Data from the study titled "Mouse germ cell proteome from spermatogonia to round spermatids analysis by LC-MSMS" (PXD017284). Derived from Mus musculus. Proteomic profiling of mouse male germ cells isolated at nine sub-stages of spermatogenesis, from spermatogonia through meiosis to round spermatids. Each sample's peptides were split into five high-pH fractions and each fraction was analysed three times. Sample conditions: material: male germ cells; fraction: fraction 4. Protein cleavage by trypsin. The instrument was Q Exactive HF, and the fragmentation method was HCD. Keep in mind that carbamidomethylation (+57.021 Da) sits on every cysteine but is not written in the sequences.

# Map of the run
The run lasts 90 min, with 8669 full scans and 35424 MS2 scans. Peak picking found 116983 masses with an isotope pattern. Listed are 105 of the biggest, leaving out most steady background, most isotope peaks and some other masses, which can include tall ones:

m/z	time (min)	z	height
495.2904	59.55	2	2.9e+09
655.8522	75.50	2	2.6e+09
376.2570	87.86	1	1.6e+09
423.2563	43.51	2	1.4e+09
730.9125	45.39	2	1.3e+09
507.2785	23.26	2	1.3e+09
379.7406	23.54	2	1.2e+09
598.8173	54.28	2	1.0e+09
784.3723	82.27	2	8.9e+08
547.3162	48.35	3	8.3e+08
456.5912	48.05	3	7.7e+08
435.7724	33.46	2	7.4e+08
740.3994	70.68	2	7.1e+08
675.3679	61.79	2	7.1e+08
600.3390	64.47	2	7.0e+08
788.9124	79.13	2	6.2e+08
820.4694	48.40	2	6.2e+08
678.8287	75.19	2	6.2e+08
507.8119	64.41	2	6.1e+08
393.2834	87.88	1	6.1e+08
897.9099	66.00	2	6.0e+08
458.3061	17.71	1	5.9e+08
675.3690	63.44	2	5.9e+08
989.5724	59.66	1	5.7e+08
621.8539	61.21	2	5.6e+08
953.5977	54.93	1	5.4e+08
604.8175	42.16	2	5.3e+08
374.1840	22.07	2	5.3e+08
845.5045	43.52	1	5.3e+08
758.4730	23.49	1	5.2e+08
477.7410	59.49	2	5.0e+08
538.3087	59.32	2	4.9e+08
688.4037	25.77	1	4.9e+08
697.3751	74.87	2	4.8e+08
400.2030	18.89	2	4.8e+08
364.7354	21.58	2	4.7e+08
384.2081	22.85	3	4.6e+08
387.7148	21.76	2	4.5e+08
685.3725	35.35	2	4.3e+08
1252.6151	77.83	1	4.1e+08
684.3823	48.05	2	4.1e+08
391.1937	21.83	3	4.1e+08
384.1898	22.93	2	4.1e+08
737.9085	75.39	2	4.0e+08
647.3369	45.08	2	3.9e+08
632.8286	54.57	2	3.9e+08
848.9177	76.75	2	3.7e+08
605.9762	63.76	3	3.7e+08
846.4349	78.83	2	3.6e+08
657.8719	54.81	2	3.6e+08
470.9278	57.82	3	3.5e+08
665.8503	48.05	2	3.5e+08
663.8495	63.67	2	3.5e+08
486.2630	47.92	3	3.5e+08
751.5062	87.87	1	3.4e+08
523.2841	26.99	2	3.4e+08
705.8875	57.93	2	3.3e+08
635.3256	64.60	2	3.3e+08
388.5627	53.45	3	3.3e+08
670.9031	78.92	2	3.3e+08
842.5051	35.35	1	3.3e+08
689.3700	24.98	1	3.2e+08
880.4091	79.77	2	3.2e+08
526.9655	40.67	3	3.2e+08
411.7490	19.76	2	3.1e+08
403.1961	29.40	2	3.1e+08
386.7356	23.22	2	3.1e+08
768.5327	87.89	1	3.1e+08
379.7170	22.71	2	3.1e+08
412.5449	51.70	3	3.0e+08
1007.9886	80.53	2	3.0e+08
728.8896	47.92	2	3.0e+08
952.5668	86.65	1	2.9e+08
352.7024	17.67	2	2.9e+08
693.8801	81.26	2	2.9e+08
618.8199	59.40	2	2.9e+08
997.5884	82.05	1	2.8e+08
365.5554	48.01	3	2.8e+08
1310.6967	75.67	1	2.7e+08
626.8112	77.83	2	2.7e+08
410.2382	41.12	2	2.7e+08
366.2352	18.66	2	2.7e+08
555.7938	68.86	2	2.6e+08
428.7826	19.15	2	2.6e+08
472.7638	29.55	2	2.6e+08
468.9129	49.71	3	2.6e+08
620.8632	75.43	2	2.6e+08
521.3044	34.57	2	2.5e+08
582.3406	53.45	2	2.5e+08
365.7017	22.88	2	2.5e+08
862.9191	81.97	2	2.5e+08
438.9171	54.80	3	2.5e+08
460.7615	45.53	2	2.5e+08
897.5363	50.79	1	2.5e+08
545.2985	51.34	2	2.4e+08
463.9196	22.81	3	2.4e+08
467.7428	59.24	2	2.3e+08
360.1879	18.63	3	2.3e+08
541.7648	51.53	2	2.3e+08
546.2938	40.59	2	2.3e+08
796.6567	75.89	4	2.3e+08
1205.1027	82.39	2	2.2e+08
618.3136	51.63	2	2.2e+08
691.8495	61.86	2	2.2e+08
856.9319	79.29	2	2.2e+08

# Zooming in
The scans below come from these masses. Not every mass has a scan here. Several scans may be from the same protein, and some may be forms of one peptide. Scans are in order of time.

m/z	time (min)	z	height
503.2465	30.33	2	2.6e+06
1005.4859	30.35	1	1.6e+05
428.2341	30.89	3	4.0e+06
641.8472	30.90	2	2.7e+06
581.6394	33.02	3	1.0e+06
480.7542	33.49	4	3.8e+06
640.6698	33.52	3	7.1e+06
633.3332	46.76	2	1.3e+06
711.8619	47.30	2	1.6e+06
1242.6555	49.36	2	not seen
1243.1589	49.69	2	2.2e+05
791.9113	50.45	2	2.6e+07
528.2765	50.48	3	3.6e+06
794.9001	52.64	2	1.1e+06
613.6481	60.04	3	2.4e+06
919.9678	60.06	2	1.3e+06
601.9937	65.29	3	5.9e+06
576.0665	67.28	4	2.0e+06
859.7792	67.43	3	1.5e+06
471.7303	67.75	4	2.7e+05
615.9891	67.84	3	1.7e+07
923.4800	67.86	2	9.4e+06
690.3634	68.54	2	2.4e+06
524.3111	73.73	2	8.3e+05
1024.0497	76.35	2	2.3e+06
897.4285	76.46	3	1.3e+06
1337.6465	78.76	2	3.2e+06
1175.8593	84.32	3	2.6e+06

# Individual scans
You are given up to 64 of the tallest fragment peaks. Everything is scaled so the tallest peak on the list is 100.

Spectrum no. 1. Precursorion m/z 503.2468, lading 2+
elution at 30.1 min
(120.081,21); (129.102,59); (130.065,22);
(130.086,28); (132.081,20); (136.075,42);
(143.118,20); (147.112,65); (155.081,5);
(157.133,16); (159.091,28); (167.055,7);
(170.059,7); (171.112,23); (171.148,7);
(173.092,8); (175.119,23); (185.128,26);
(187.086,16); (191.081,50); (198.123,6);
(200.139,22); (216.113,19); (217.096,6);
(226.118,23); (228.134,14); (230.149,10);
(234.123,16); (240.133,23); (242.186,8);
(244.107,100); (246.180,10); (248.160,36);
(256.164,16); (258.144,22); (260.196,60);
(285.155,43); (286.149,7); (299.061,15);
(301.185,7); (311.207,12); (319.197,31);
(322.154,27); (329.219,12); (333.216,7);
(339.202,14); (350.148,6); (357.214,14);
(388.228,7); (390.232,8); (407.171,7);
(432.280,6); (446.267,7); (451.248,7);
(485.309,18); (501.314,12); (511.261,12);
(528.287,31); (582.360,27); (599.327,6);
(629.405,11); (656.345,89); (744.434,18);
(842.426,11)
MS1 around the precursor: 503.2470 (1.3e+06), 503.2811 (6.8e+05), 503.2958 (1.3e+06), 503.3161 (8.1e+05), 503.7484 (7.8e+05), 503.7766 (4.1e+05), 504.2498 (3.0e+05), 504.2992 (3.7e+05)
Putative peptide: YWGAPQQR
P(correct): 0.99
Close rivals: none
Fragment assignments: 136.08 imm. Y, 159.09 imm. W, 175.12 y1+, 226.12 internal-GAP, 286.15 y2-NH3+, 322.15 a2+, 350.15 b2+, 407.17 b3+, 511.26 y4-NH3+, 528.29 y4+, 599.33 y5+, 656.35 y6+, 842.43 y7+
Likely interfering peptide: NFDKLNVR (2+), giving 388.23 y3+, 501.31 y4+, 629.41 y5+, 744.43 y6+

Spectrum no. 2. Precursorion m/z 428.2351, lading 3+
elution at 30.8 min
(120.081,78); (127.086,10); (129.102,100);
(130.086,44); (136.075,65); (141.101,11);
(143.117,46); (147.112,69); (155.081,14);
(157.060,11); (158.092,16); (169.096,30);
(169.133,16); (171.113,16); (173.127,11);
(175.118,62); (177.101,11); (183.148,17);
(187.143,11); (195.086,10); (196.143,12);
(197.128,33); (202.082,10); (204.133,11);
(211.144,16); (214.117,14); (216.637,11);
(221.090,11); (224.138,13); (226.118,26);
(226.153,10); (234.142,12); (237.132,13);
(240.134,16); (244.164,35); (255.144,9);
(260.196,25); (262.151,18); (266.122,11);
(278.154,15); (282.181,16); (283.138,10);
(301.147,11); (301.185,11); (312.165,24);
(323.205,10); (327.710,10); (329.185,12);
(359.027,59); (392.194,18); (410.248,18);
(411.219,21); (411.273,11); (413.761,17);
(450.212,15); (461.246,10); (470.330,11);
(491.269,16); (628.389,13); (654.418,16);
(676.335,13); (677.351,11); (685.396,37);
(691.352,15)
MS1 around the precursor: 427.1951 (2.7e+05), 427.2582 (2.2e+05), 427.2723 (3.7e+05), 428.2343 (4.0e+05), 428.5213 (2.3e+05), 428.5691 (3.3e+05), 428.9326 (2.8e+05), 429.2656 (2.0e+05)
Putative peptide: QLVHQSVVNMK
P(correct): 0.90
Close rivals: none
Fragment assignments: 129.10 y1-H2O+, 130.09 y1-NH3+, 147.11 y1+, 224.14 b2-H2O+, 278.15 y2+, 323.21 b3-H2O+, 392.19 y3+, 461.25 b4-NH3+, 491.27 y4+, 676.34 b6-NH3+

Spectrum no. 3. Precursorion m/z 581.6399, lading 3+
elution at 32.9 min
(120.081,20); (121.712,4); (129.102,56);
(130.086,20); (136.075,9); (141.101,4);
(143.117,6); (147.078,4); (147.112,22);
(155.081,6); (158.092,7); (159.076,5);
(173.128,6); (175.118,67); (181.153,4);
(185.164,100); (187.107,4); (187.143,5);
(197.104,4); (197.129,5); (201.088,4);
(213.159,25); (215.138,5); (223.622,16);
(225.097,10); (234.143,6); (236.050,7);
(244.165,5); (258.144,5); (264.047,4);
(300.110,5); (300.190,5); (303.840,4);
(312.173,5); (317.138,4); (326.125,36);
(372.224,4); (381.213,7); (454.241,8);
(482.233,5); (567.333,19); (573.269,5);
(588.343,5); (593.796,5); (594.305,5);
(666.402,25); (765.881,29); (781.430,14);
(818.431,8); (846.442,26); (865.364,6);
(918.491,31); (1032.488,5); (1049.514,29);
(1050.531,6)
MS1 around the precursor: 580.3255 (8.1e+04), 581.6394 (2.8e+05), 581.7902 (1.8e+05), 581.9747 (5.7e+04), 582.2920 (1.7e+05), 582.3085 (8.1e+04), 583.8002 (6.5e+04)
Putative peptide: LVSAVSHMHDVGVVHR
P(correct): 0.99
Close rivals: none
Fragment assignments: 158.09 y1-NH3+, 159.08 internal-SA, 175.12 y1+, 185.16 a2+, 187.11 internal-VS, 197.10 internal-SH-CO, 213.16 b2+, 225.10 internal-SH, 258.14 internal-VSA, 300.19 b3+, 312.17 y2+, 567.33 y5+, 593.80 y10++, 666.40 y6+, 765.88 y14++, 781.43 y7+, 918.49 y8+

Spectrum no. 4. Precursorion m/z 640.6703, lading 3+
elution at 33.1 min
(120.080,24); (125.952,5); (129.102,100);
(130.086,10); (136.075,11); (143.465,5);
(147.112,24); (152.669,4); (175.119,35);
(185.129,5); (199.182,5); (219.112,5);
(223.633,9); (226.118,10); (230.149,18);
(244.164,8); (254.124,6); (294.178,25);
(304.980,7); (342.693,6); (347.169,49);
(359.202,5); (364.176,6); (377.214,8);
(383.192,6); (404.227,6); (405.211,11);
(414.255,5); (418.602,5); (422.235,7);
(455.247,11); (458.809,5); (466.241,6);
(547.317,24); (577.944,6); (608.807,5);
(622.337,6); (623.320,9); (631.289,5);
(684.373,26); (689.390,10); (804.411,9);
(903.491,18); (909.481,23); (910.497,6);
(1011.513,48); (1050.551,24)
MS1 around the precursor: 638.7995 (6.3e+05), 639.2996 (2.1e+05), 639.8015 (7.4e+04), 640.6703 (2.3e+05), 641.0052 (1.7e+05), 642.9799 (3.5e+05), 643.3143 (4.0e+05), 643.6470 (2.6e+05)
Putative peptide: NRPLSQSLDPQHSVVSR
P(correct): 0.90
Close rivals: none
Fragment assignments: 175.12 y1+, 254.12 b2-NH3+, 342.69 y6++, 455.25 y8++, 547.32 y5+, 684.37 y6+, 903.49 y16++, 909.48 y8+, 1011.51 b9+

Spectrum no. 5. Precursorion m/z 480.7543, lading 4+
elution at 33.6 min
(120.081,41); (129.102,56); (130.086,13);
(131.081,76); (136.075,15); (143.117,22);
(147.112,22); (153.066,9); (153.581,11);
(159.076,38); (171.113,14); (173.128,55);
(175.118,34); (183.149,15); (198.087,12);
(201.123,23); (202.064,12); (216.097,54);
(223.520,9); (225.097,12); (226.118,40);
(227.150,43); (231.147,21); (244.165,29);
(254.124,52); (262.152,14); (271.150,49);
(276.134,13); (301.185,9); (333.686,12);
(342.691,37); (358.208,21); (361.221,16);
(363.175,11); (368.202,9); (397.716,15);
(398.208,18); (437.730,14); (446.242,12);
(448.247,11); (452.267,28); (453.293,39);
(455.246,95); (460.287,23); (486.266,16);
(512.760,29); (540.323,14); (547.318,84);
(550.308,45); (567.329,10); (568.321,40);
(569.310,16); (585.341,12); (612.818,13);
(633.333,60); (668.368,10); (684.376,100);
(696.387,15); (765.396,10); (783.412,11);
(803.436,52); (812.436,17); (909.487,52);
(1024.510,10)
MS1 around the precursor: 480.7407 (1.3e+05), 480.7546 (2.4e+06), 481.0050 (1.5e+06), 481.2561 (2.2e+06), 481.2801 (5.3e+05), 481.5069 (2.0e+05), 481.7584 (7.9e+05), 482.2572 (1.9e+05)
Same neutral mass as scan 4, at another charge and at about the same time. Shared peaks include that scan's y1+, y5+, y6+, y6++, y8+ and y8++.
Putative peptide: NRPLSQSLDPQHSVVSR
P(correct): 0.99
Close rivals: none
Fragment assignments: 173.13 internal-LS-CO, 175.12 y1+, 198.09 internal-SQ-H2O, 201.12 internal-LS, 216.10 internal-SQ, 225.10 internal-HS, 226.12 internal-PQ, 254.12 b2-NH3+, 262.15 y2+, 271.15 b2+, 333.69 y6-H2O++, 342.69 y6++, 361.22 y3+, 363.18 internal-PQH, 368.20 b3+, 397.72 y7-H2O++, 398.21 y7-NH3++, 446.24 y8-H2O++, 455.25 y8++, 460.29 y4+, 512.76 y9++, 540.32 a5+, 547.32 y5+, 550.31 b5-H2O+, 568.32 b5+, 612.82 y11++, 684.38 y6+, 765.40 b7-H2O+, 783.41 b7+, 812.44 y7+, 909.49 y8+, 1024.51 y9+

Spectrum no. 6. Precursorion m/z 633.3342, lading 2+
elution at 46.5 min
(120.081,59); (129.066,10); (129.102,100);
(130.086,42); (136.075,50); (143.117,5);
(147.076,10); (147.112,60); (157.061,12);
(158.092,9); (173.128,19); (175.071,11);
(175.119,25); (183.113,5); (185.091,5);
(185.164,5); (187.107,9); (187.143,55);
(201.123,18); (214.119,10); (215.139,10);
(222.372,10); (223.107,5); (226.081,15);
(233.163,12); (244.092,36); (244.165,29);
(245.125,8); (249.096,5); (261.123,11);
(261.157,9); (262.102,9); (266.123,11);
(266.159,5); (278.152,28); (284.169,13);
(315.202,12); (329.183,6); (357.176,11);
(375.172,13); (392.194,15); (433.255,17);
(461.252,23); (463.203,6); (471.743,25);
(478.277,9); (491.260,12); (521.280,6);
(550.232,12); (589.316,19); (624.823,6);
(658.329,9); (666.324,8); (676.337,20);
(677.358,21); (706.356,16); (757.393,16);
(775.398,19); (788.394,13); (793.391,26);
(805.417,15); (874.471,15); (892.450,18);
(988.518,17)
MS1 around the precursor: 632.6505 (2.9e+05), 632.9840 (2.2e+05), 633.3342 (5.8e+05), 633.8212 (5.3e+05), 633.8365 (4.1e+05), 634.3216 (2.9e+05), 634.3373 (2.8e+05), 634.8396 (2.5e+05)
Compared with scan 2, this peptide measures about 17.03 Da lighter. Shared peaks include that scan's y1+, y2+, y3+ and y4+.
Putative peptide: [Gln->pyro-Glu]-QLVHQSVVNMK
P(correct): 0.99
Close rivals: none
Fragment assignments: 129.10 y1-H2O+, 130.09 y1-NH3+, 147.11 y1+, 261.12 y2-NH3+, 278.15 y2+, 375.17 y3-NH3+, 392.19 y3+, 433.26 a4+, 461.25 b4+, 471.74 y8++, 478.28 internal-LVHQ, 491.26 y4+, 521.28 y9++, 589.32 b5+, 624.82 precursor-NH3++, 658.33 b6-H2O+, 676.34 b6+, 677.36 y6+, 757.39 b7-H2O+, 775.40 b7+, 788.39 y7-NH3+, 805.42 y7+, 874.47 b8+, 988.52 b9+
Likely interfering peptide: SSSLVSPYMAPK (2+), giving 175.07 b2+, 244.17 y2+, 262.10 b3+, 315.20 y3+, 706.36 y6+, 793.39 y7+, 892.45 y8+

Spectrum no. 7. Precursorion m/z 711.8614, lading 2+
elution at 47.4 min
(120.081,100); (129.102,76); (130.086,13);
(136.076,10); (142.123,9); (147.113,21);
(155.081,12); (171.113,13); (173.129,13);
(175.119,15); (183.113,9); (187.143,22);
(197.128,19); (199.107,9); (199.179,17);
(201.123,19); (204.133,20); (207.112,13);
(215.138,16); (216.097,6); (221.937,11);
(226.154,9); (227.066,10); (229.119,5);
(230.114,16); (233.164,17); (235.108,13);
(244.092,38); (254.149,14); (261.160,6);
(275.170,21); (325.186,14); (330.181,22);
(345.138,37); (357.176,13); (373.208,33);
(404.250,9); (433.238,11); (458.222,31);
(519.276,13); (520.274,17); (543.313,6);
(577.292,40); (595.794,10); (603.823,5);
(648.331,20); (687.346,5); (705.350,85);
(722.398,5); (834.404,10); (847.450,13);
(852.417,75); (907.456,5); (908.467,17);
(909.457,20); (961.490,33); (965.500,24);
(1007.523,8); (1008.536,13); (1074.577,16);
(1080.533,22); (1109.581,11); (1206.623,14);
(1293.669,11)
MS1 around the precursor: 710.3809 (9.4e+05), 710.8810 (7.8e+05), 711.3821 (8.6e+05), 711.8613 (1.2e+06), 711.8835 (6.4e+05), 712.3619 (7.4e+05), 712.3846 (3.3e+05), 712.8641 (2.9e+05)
Putative peptide: LTQDLFGAGSGTAGK
P(correct): 0.99
Close rivals: none
Fragment assignments: 120.08 imm. F, 129.10 y1-H2O+, 130.09 y1-NH3+, 147.11 y1+, 187.14 a2+, 197.13 b2-H2O+, 204.13 y2+, 215.14 b2+, 216.10 internal-AGS, 229.12 internal-DL, 230.11 internal-TQ, 233.16 internal-LF-CO, 244.09 internal-QD, 261.16 internal-LF, 275.17 y3+, 325.19 b3-H2O+, 345.14 internal-TQD, 357.18 internal-QDL, 433.24 y5+, 458.22 b4+, 520.27 y6+, 577.29 y7+, 595.79 y13-H2O++, 648.33 y8+, 687.35 y9-H2O+, 705.35 y9+, 834.40 y10-H2O+, 852.42 y10+, 965.50 y11+, 1080.53 y12+
Likely interfering peptide: ISFLNSQIDKEK (2+), giving 201.12 b2+, 404.25 y3+, 519.28 y4+, 847.45 y7+, 961.49 y8+, 1074.58 y9+

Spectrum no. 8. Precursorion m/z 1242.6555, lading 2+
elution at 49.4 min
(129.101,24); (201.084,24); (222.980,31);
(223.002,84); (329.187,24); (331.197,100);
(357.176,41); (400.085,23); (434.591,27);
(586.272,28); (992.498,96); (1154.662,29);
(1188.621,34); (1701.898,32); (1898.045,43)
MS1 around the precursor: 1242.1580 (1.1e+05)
Putative peptide: AEGVTQPVSLANKPVPTQSTFPSK isolated at M+1
P(correct): 0.90
Close rivals: none
Fragment assignments: 129.10 y1-H2O+, 201.08 b2+, 331.20 y3+, 357.18 b4+, 586.27 b6+, 992.50 y9+, 1188.62 y11+, 1701.90 y16+, 1898.05 y18+

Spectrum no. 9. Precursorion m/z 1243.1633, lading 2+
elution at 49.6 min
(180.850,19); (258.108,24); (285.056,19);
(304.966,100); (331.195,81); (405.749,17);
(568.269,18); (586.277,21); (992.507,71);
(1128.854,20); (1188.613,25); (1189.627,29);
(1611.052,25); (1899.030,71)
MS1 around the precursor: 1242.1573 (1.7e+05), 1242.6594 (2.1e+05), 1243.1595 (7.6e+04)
Putative peptide: AEGVTQPVSLANKPVPTQSTFPSK isolated at M+2
P(correct): 0.45
Close rivals: AEGVTQPVSLAN[Deamidated]KPVPTQSTFPSK isolated at M+1, probability 0.15
Deamidation and a 13C precursor both add about 1 Da.
Fragment assignments for the leading candidate: 258.11 b3+, 331.20 y3+, 568.27 b6-H2O+, 586.28 b6+, 992.51 y9+, 1188.61 y11+

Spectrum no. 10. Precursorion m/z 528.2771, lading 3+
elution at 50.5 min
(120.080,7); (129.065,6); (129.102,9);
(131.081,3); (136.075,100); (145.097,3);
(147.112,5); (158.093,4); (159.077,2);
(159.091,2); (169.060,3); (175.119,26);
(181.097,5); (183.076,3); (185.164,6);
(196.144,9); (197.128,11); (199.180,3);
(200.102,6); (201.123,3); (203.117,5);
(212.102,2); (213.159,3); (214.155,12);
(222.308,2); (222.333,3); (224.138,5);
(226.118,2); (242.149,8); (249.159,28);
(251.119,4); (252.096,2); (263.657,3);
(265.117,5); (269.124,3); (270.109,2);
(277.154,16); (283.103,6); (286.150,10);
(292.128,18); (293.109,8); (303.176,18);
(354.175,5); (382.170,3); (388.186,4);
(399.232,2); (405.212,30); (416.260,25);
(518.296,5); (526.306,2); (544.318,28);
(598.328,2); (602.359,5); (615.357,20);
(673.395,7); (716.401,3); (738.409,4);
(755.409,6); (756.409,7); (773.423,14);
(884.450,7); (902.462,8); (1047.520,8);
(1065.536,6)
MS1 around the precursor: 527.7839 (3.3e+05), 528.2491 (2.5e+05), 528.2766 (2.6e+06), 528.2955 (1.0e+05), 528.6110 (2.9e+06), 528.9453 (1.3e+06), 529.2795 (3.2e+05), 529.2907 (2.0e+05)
Putative peptide: IYQIYEGTAQIQR
P(correct): 0.99
Close rivals: none
Fragment assignments: 131.08 internal-GT-CO, 136.08 imm. Y, 158.09 y1-NH3+, 159.08 internal-GT, 175.12 y1+, 200.10 internal-AQ, 214.16 internal-QI-CO, 242.15 internal-QI, 249.16 a2+, 277.15 b2+, 286.15 y2-NH3+, 292.13 internal-YQ, 303.18 y2+, 388.19 b3-NH3+, 399.23 y3-NH3+, 405.21 b3+, 416.26 y3+, 518.30 b4+, 526.31 y4-H2O+, 544.32 y4+, 598.33 y5-NH3+, 615.36 y5+, 716.40 y6+, 755.41 y7-H2O+, 773.42 y7+, 884.45 y8-H2O+, 902.46 y8+, 1047.52 y9-H2O+, 1065.54 y9+

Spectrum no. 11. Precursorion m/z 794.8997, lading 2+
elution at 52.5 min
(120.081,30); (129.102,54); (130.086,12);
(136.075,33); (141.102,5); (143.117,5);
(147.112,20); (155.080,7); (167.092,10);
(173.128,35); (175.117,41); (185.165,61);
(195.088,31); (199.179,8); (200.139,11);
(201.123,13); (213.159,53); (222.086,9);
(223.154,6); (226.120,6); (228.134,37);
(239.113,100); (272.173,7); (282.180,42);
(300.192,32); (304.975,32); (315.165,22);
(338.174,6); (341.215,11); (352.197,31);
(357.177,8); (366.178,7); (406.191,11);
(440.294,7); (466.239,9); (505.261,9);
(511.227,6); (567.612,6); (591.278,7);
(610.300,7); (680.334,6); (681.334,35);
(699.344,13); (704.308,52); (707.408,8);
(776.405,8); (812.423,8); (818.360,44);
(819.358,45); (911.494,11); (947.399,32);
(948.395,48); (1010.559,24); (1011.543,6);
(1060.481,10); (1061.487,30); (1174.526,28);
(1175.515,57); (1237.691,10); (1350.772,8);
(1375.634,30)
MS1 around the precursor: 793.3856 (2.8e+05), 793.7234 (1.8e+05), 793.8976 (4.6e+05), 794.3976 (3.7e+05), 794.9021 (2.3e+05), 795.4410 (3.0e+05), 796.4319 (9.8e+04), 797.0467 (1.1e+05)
Putative peptide: LVSINLENPSCNAR isolated at M+2
P(correct): 0.95
Close rivals: none
Fragment assignments: 175.12 y1+, 185.17 a2+, 213.16 b2+, 282.18 b3-H2O+, 300.19 b3+, 315.17 internal-SIN, 341.22 internal-INL, 357.18 internal-NLE, 704.31 y6+, 818.36 y7+, 819.36 y7+ isotope, 947.40 y8+, 948.40 y8+ isotope, 1060.48 y9+, 1061.49 y9+ isotope, 1174.53 y10+

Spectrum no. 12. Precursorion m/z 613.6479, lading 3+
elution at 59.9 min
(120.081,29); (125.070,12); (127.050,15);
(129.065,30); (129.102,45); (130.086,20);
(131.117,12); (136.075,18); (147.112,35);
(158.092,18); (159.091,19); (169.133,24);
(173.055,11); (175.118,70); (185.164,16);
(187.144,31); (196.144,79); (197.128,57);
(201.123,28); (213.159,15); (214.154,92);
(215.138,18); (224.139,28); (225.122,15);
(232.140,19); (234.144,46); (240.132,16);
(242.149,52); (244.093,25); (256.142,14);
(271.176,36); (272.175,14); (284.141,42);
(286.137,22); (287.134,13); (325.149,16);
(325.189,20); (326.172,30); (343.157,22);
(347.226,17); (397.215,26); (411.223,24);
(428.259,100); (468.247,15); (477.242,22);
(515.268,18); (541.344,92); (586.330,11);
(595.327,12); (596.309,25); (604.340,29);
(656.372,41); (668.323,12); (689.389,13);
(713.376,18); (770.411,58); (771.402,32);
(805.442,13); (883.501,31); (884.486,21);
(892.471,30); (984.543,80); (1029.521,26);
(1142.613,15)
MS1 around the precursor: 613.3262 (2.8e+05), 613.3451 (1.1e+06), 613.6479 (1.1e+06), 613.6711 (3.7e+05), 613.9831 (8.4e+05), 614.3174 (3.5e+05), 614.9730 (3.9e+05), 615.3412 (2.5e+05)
Putative peptide: GDIQPWLHSGSNSLLSK
P(correct): 0.99
Close rivals: none
Fragment assignments: 129.10 y1-H2O+, 130.09 y1-NH3+, 147.11 y1+, 159.09 imm. W, 173.06 b2+, 234.14 y2+, 286.14 b3+, 347.23 y3+, 515.27 y10++, 713.38 y13++, 805.44 y8+, 892.47 y9+, 1029.52 y10+, 1142.61 y11+

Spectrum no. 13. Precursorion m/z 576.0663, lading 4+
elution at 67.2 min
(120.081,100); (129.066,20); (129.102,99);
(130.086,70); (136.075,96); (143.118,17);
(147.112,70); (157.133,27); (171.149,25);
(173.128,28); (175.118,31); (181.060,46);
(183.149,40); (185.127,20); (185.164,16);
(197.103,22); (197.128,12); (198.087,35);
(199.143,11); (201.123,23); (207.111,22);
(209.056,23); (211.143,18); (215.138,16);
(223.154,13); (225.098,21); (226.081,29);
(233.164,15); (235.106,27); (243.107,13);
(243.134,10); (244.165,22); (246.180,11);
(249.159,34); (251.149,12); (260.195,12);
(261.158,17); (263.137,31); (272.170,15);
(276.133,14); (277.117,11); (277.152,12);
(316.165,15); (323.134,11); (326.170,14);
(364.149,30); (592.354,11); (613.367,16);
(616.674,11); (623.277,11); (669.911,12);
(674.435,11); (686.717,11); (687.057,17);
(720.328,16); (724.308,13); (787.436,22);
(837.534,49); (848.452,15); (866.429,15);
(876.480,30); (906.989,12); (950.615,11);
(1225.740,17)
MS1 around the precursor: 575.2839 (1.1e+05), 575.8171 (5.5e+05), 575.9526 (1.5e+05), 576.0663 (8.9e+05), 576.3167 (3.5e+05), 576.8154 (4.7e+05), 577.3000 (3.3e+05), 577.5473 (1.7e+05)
Putative peptide: QNPLDEQHIFQLPVRPAAVK isolated at M+1
P(correct): 0.90
Close rivals: none
Fragment assignments: 120.08 imm. F, 129.10 y1-H2O+, 130.09 y1-NH3+, 147.11 y1+, 225.10 b2-H2O+, 226.08 b2-NH3+, 243.11 b2+, 246.18 y2+, 323.13 b3-NH3+, 326.17 internal-PLD, 592.35 internal-PVRPAA, 613.37 y11++, 616.67 y16+++, 669.91 y12++, 686.72 y18+++, 687.06 y18+++ isotope, 720.33 internal-PLDEQH, 837.53 y8+, 950.62 y9+, 1225.74 y11+

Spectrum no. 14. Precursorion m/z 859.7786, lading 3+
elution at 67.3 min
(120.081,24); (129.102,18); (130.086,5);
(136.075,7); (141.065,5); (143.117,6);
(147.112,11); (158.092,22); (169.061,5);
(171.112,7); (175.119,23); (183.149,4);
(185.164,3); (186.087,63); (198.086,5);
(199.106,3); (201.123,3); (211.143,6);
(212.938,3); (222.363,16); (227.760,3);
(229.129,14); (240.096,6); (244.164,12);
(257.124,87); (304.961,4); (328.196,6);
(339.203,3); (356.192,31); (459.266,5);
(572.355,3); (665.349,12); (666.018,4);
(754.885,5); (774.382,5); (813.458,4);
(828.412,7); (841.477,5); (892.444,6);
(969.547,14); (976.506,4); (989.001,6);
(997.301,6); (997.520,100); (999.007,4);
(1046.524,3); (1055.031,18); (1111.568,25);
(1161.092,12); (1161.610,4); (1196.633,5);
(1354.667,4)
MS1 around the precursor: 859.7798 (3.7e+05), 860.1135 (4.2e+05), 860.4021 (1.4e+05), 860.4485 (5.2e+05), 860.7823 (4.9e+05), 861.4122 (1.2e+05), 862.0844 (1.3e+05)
Putative peptide: NAAVIDPLQFHMGVDRPGVTNVAR
P(correct): 0.99
Close rivals: none
Fragment assignments: 120.08 imm. F, 143.12 internal-AV-CO, 158.09 a2+, 169.06 b2-NH3+, 171.11 internal-AV, 175.12 y1+, 183.15 internal-PL-CO, 186.09 b2+, 201.12 internal-VT, 211.14 internal-PL, 229.13 a3+, 240.10 b3-NH3+, 257.12 b3+, 328.20 y3-NH3+, 339.20 internal-PLQ, 356.19 b4+, 459.27 y4+, 754.89 y14++, 813.46 y8+, 828.41 y15++, 892.44 y16++, 969.55 y9+, 989.00 y18-NH3++, 997.52 y18++, 1046.52 y19-NH3++, 1055.03 y19++, 1111.57 y20++, 1161.09 y21++, 1196.63 y22++, 1354.67 y13-NH3+

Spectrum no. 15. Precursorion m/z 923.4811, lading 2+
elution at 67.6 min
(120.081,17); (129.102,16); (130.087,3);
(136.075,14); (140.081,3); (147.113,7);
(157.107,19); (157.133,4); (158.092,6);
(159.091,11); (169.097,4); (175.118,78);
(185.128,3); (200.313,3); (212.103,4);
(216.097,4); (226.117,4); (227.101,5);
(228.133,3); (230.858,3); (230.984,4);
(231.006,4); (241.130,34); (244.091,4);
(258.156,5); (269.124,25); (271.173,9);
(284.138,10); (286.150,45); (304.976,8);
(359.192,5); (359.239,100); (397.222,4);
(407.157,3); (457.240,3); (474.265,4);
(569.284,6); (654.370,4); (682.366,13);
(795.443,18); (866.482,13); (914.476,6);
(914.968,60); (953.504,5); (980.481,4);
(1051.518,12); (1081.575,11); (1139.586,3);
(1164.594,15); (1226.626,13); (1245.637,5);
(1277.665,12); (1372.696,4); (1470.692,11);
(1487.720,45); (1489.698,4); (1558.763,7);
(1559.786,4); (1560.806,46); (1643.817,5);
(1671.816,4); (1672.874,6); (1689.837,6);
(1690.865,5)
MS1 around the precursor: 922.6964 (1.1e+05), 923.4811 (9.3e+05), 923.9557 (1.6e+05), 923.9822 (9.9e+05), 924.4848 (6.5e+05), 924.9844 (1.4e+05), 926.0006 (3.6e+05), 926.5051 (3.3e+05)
Putative peptide: REPWLLASQYQDAIR
P(correct): 0.99
Close rivals: none
Fragment assignments: 136.08 imm. Y, 157.11 y1-H2O+, 157.13 internal-LA-CO, 158.09 y1-NH3+, 159.09 imm. W, 175.12 y1+, 185.13 internal-LA, 216.10 internal-SQ, 227.10 internal-EP, 244.09 internal-QD, 258.16 a2+, 269.12 b2-NH3+, 271.17 y2-NH3+, 284.14 internal-PW, 286.15 b2+, 359.24 y3+, 397.22 internal-PWL, 407.16 internal-YQD, 457.24 y4-NH3+, 474.27 y4+, 569.28 b4+, 654.37 a5+, 682.37 b5+, 795.44 b6+, 866.48 b7+, 914.48 precursor-H2O++, 914.97 precursor-NH3++, 953.50 b8+, 980.48 y8+, 1051.52 y9+, 1081.58 b9+, 1164.59 y10+, 1226.63 b10-H2O+, 1277.67 y11+, 1372.70 b11+, 1470.69 b12-NH3+, 1487.72 b12+, 1558.76 b13+, 1560.81 y13+, 1671.82 b14+, 1689.84 y14+

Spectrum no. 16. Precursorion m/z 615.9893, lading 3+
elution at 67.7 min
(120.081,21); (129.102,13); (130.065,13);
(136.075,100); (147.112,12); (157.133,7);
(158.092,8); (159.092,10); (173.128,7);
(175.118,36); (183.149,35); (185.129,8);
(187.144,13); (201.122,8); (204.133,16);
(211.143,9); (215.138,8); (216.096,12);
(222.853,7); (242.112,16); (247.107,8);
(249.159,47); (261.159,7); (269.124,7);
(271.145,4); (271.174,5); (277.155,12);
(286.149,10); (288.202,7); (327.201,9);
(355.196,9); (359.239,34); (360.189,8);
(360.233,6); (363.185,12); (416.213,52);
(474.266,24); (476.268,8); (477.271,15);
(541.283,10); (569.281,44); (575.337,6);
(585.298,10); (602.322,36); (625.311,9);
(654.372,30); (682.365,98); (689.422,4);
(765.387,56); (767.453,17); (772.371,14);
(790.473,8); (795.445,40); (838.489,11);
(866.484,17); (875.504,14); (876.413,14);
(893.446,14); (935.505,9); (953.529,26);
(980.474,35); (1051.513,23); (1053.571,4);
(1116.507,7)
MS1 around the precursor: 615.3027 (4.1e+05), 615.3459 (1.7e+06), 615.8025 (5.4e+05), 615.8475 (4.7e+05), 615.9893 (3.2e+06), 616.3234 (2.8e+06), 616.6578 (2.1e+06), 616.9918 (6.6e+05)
Same neutral mass as scan 15, in a different charge state and at about the same time. The peaks in common include scan 15's b5+, b6+, b7+, y1+, y3+, y4+, y8+ and y9+.
Putative peptide: REPWLLASQYQDAIR
P(correct): 0.99
Close rivals: none
Fragment assignments: 136.08 imm. Y, 157.13 internal-LA-CO, 158.09 y1-NH3+, 159.09 imm. W, 175.12 y1+, 185.13 internal-LA, 216.10 internal-SQ, 269.12 b2-NH3+, 271.17 y2-NH3+, 286.15 b2+, 288.20 y2+, 359.24 y3+, 474.27 y4+, 541.28 a4+, 569.28 b4+, 585.30 y5-NH3+, 602.32 y5+, 654.37 a5+, 682.37 b5+, 765.39 y6+, 767.45 a6+, 795.45 b6+, 838.49 a7+, 866.48 b7+, 876.41 y7-NH3+, 893.45 y7+, 935.51 b8-H2O+, 953.53 b8+, 980.47 y8+, 1051.51 y9+

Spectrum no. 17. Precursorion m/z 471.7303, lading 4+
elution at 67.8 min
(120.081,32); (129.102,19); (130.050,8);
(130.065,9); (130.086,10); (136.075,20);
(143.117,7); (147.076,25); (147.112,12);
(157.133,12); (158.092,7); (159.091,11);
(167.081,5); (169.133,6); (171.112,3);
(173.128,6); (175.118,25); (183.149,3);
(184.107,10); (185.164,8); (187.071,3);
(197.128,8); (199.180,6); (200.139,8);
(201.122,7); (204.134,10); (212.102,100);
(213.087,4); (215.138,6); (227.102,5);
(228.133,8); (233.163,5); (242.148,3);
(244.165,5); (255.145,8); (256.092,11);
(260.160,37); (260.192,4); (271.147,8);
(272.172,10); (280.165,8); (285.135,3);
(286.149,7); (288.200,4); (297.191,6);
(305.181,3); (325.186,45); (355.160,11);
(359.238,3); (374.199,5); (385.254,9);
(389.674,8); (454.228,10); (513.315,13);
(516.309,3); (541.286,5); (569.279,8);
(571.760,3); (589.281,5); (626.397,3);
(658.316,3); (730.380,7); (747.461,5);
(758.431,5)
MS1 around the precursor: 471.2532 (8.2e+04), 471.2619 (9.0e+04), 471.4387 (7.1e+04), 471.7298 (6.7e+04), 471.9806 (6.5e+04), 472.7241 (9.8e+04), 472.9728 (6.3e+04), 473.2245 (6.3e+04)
Putative peptide: REPWLLASQYQDAIR, carrying a calcium ion in place of two protons (+37.947 Da) at an undetermined site
P(correct): 0.40
Close rivals: none
Fragment assignments: 136.08 imm. Y, 158.09 y1-NH3+, 159.09 imm. W, 175.12 y1+, 286.15 b2+, 288.20 y2+, 359.24 y3+, 541.29 b9++, 569.28 b4+, 658.32 y11++

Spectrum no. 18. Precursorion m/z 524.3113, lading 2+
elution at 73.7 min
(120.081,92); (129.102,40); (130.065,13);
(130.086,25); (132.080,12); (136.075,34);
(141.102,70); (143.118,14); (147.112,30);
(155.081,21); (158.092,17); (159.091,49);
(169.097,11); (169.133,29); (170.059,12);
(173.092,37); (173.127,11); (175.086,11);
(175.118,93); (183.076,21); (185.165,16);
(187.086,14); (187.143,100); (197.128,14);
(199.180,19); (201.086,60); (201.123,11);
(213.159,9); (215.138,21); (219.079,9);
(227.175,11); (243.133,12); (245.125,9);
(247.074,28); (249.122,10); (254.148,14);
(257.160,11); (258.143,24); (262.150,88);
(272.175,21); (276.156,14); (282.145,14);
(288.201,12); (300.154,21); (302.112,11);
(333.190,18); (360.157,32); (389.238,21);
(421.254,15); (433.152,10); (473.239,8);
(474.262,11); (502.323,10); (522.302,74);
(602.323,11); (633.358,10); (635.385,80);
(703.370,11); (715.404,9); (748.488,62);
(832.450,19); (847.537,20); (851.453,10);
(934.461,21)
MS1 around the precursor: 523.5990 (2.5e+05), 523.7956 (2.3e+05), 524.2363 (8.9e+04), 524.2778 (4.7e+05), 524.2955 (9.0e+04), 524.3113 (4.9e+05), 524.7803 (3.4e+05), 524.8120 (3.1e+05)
Putative peptide: EAVLLTFVR
P(correct): 0.99
Close rivals: none
Fragment assignments: 120.08 imm. F, 158.09 y1-NH3+, 173.09 a2+, 175.12 y1+, 183.08 b2-H2O+, 201.09 b2+, 257.16 y2-NH3+, 282.15 b3-H2O+, 300.15 b3+, 421.25 y3+, 522.30 y4+, 635.39 y5+, 847.54 y7+
Likely interfering peptide: IWDMLLEK (2+), giving 147.11 y1+, 276.16 y2+, 389.24 y3+, 502.32 y4+, 633.36 y5+, 934.46 y7+

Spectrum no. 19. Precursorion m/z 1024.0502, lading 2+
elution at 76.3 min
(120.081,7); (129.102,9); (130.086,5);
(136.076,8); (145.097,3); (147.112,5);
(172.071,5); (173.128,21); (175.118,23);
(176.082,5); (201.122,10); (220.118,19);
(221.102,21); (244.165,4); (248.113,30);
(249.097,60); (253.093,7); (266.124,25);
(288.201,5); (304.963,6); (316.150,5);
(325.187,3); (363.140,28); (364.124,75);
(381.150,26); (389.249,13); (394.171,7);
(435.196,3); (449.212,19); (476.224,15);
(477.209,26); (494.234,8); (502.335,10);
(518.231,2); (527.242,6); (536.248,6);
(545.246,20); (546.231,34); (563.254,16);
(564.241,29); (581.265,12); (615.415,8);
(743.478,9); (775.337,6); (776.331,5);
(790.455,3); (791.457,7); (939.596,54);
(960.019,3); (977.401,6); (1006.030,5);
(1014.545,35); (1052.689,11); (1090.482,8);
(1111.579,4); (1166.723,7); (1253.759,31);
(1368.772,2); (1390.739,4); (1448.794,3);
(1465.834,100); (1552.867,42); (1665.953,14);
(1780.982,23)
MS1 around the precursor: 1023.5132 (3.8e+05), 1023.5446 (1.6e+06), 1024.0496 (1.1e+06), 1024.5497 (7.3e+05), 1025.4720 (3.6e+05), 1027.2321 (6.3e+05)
Putative peptide: QHDLSPDSNLPVQLLTIR isolated at M+1
P(correct): 0.99
Close rivals: none
Fragment assignments: 173.13 internal-LS-CO, 175.12 y1+, 201.12 internal-LS, 248.11 b2-H2O+, 249.10 b2-NH3+, 253.09 internal-HD, 266.12 b2+, 288.20 y2+, 316.15 internal-DLS, 325.19 internal-NLP, 363.14 b3-H2O+, 364.12 b3-NH3+, 381.15 b3+, 389.25 y3+, 476.22 b4-H2O+, 477.21 b4-NH3+, 494.23 b4+, 502.34 y4+, 527.24 internal-PDSNL, 545.25 b10-H2O++, 563.25 b5-H2O+, 564.24 b5-NH3+, 581.27 b5+, 615.42 y5+, 743.48 y6+, 775.34 b7-H2O+, 939.60 y8+, 977.40 b9-NH3+, 1014.55 precursor-H2O++, 1052.69 y9+, 1090.48 b10-NH3+, 1166.72 y10+, 1253.76 y11+, 1368.77 y12+, 1448.79 y13-NH3+, 1465.83 y13+, 1552.87 y14+, 1665.95 y15+, 1780.98 y16+

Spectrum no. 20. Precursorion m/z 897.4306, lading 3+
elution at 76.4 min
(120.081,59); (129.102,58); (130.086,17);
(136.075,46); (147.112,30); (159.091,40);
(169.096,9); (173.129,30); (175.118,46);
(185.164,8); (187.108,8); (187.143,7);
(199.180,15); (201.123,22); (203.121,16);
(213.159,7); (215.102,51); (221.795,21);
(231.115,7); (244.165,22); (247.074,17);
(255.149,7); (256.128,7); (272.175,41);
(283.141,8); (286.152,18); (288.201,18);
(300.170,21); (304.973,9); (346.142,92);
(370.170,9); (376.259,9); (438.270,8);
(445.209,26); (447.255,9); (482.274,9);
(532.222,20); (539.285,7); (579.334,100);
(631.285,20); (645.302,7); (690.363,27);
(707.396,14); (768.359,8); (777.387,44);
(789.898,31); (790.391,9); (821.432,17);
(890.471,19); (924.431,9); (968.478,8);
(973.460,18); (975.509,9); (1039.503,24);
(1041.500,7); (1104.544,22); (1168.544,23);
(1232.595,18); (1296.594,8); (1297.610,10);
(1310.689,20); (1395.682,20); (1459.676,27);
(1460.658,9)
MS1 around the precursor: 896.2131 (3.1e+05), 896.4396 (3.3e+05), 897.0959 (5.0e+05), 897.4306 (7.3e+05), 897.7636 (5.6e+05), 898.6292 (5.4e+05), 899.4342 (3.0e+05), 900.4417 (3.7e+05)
Putative peptide: VDMVWIVGGSSVYQEAM[Oxidation]NQPGHLR isolated at M+1
P(correct): 0.99
Close rivals: none
Fragment assignments: 136.08 imm. Y, 159.09 imm. W, 175.12 y1+, 185.16 internal-IV-CO, 187.11 a2+, 203.12 internal-MV-CO, 213.16 internal-IV, 215.10 b2+, 231.12 internal-MV, 247.07 internal-DM, 272.18 internal-WI-CO, 283.14 internal-QPG, 286.15 internal-VW, 288.20 y2+, 300.17 internal-WI, 346.14 b3+, 445.21 b4+, 482.27 y4+, 532.22 internal-DMVW, 579.33 y5+, 631.29 b5+, 690.36 y6-NH3+, 707.40 y6+, 821.43 y7+, 968.48 y8+, 973.46 y18++, 975.51 y9-CH4SO+, 1039.50 y9+, 1104.54 y10-CH4SO+, 1168.54 y10+, 1296.59 y11+, 1459.68 y12+

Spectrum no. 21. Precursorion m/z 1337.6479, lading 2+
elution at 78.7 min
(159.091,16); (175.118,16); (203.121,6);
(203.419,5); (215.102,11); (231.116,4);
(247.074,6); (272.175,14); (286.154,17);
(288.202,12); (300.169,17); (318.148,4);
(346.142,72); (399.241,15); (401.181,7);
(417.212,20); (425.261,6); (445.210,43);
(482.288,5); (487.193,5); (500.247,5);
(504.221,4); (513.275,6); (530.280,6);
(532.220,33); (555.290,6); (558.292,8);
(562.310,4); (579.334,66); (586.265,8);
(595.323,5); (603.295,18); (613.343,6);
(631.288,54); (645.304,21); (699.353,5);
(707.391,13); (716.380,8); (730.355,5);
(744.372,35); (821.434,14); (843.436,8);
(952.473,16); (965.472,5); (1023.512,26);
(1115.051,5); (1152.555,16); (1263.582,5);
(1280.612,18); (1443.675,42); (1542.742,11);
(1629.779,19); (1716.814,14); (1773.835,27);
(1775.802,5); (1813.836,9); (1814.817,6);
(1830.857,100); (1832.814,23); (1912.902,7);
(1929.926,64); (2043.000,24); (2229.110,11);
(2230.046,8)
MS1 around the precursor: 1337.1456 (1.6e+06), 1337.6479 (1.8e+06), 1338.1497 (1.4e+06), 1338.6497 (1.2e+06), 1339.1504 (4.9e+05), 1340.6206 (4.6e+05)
Putative peptide: VDMVWIVGGSSVYQEAMNQPGHLR isolated at M+1
P(correct): 0.99
Close rivals: none
Fragment assignments: 159.09 imm. W, 175.12 y1+, 203.12 internal-MV-CO, 215.10 b2+, 231.12 internal-MV, 247.07 internal-DM, 272.18 internal-WI-CO, 286.15 internal-VW, 288.20 y2+, 300.17 internal-WI, 318.15 a3+, 346.14 b3+, 399.24 internal-VWI, 425.26 y3+, 445.21 b4+, 530.28 internal-MVWI, 532.22 internal-DMVW, 562.31 y5-NH3+, 579.33 y5+, 603.30 a5+, 631.29 b5+, 707.39 y6+, 716.38 a6+, 744.37 b6+, 821.43 y7+, 843.44 b7+, 952.47 y8+, 1023.51 y9+, 1115.05 y20++, 1152.56 y10+, 1263.58 y11-NH3+, 1280.61 y11+, 1443.68 y12+, 1542.74 y13+, 1629.78 y14+, 1716.81 y15+, 1773.84 y16+, 1813.84 y17-NH3+, 1830.86 y17+, 1912.90 y18-NH3+, 1929.93 y18+, 2043.00 y19+

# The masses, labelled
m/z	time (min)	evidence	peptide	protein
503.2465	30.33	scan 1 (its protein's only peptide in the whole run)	YWGAPQQR	Pex16 (rests on one peptide)
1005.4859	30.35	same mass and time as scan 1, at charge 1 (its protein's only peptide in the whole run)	YWGAPQQR	Pex16 (rests on one peptide)
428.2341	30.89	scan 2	QLVHQSVVNMK	Cdk12
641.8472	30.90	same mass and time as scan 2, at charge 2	QLVHQSVVNMK	Cdk12
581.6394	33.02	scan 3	LVSAVSHMHDVGVVHR	Rps6ka5
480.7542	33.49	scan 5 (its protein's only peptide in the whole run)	NRPLSQSLDPQHSVVSR	Tex16 (rests on one peptide)
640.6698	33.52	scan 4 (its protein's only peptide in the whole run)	NRPLSQSLDPQHSVVSR	Tex16 (rests on one peptide)
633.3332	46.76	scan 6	[Gln->pyro-Glu]-QLVHQSVVNMK	Cdk12
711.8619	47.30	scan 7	LTQDLFGAGSGTAGK	Nfrkb
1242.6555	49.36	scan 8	AEGVTQPVSLANKPVPTQSTFPSK isolated at M+1	Ylpm1
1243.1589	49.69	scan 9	AEGVTQPVSLANKPVPTQSTFPSK isolated at M+2 (only a guess)	Ylpm1, if the peptide is right
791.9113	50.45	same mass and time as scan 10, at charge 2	IYQIYEGTAQIQR	Acadm
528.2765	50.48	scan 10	IYQIYEGTAQIQR	Acadm
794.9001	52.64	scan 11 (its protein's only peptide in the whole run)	LVSINLENPSCNAR isolated at M+2	Rel (rests on one peptide)
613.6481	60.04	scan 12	GDIQPWLHSGSNSLLSK	Zwilch
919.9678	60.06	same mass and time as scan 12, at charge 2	GDIQPWLHSGSNSLLSK	Zwilch
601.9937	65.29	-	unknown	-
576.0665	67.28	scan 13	QNPLDEQHIFQLPVRPAAVK isolated at M+1	Zwilch
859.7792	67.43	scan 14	NAAVIDPLQFHMGVDRPGVTNVAR	Rps6ka5
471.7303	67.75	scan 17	REPWLLASQYQDAIR plus a calcium ion in place of two protons (+37.947 Da), site not determined (only a guess)	Ganab, if the peptide is right
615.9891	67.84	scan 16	REPWLLASQYQDAIR	Ganab
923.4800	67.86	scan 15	REPWLLASQYQDAIR	Ganab
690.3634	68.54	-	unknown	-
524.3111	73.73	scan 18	EAVLLTFVR	Ighmbp2
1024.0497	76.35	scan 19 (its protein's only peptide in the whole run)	QHDLSPDSNLPVQLLTIR isolated at M+1	Tmem129 (rests on one peptide)
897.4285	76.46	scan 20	VDMVWIVGGSSVYQEAM[Oxidation]NQPGHLR isolated at M+1	Dhfr
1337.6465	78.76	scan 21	VDMVWIVGGSSVYQEAMNQPGHLR isolated at M+1	Dhfr
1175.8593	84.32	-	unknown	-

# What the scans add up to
- Scans 3 and 14: 2 peptides of Ribosomal protein S6 kinase alpha-5 (Rps6ka5, Q8C050). These scans cover residues 386-409 and 592-607 of its 863 residues.
- Scans 12 and 13: 2 peptides of Protein zwilch homolog (Zwilch, Q8R060). These scans cover residues 378-394 and 499-518 of its 589 residues.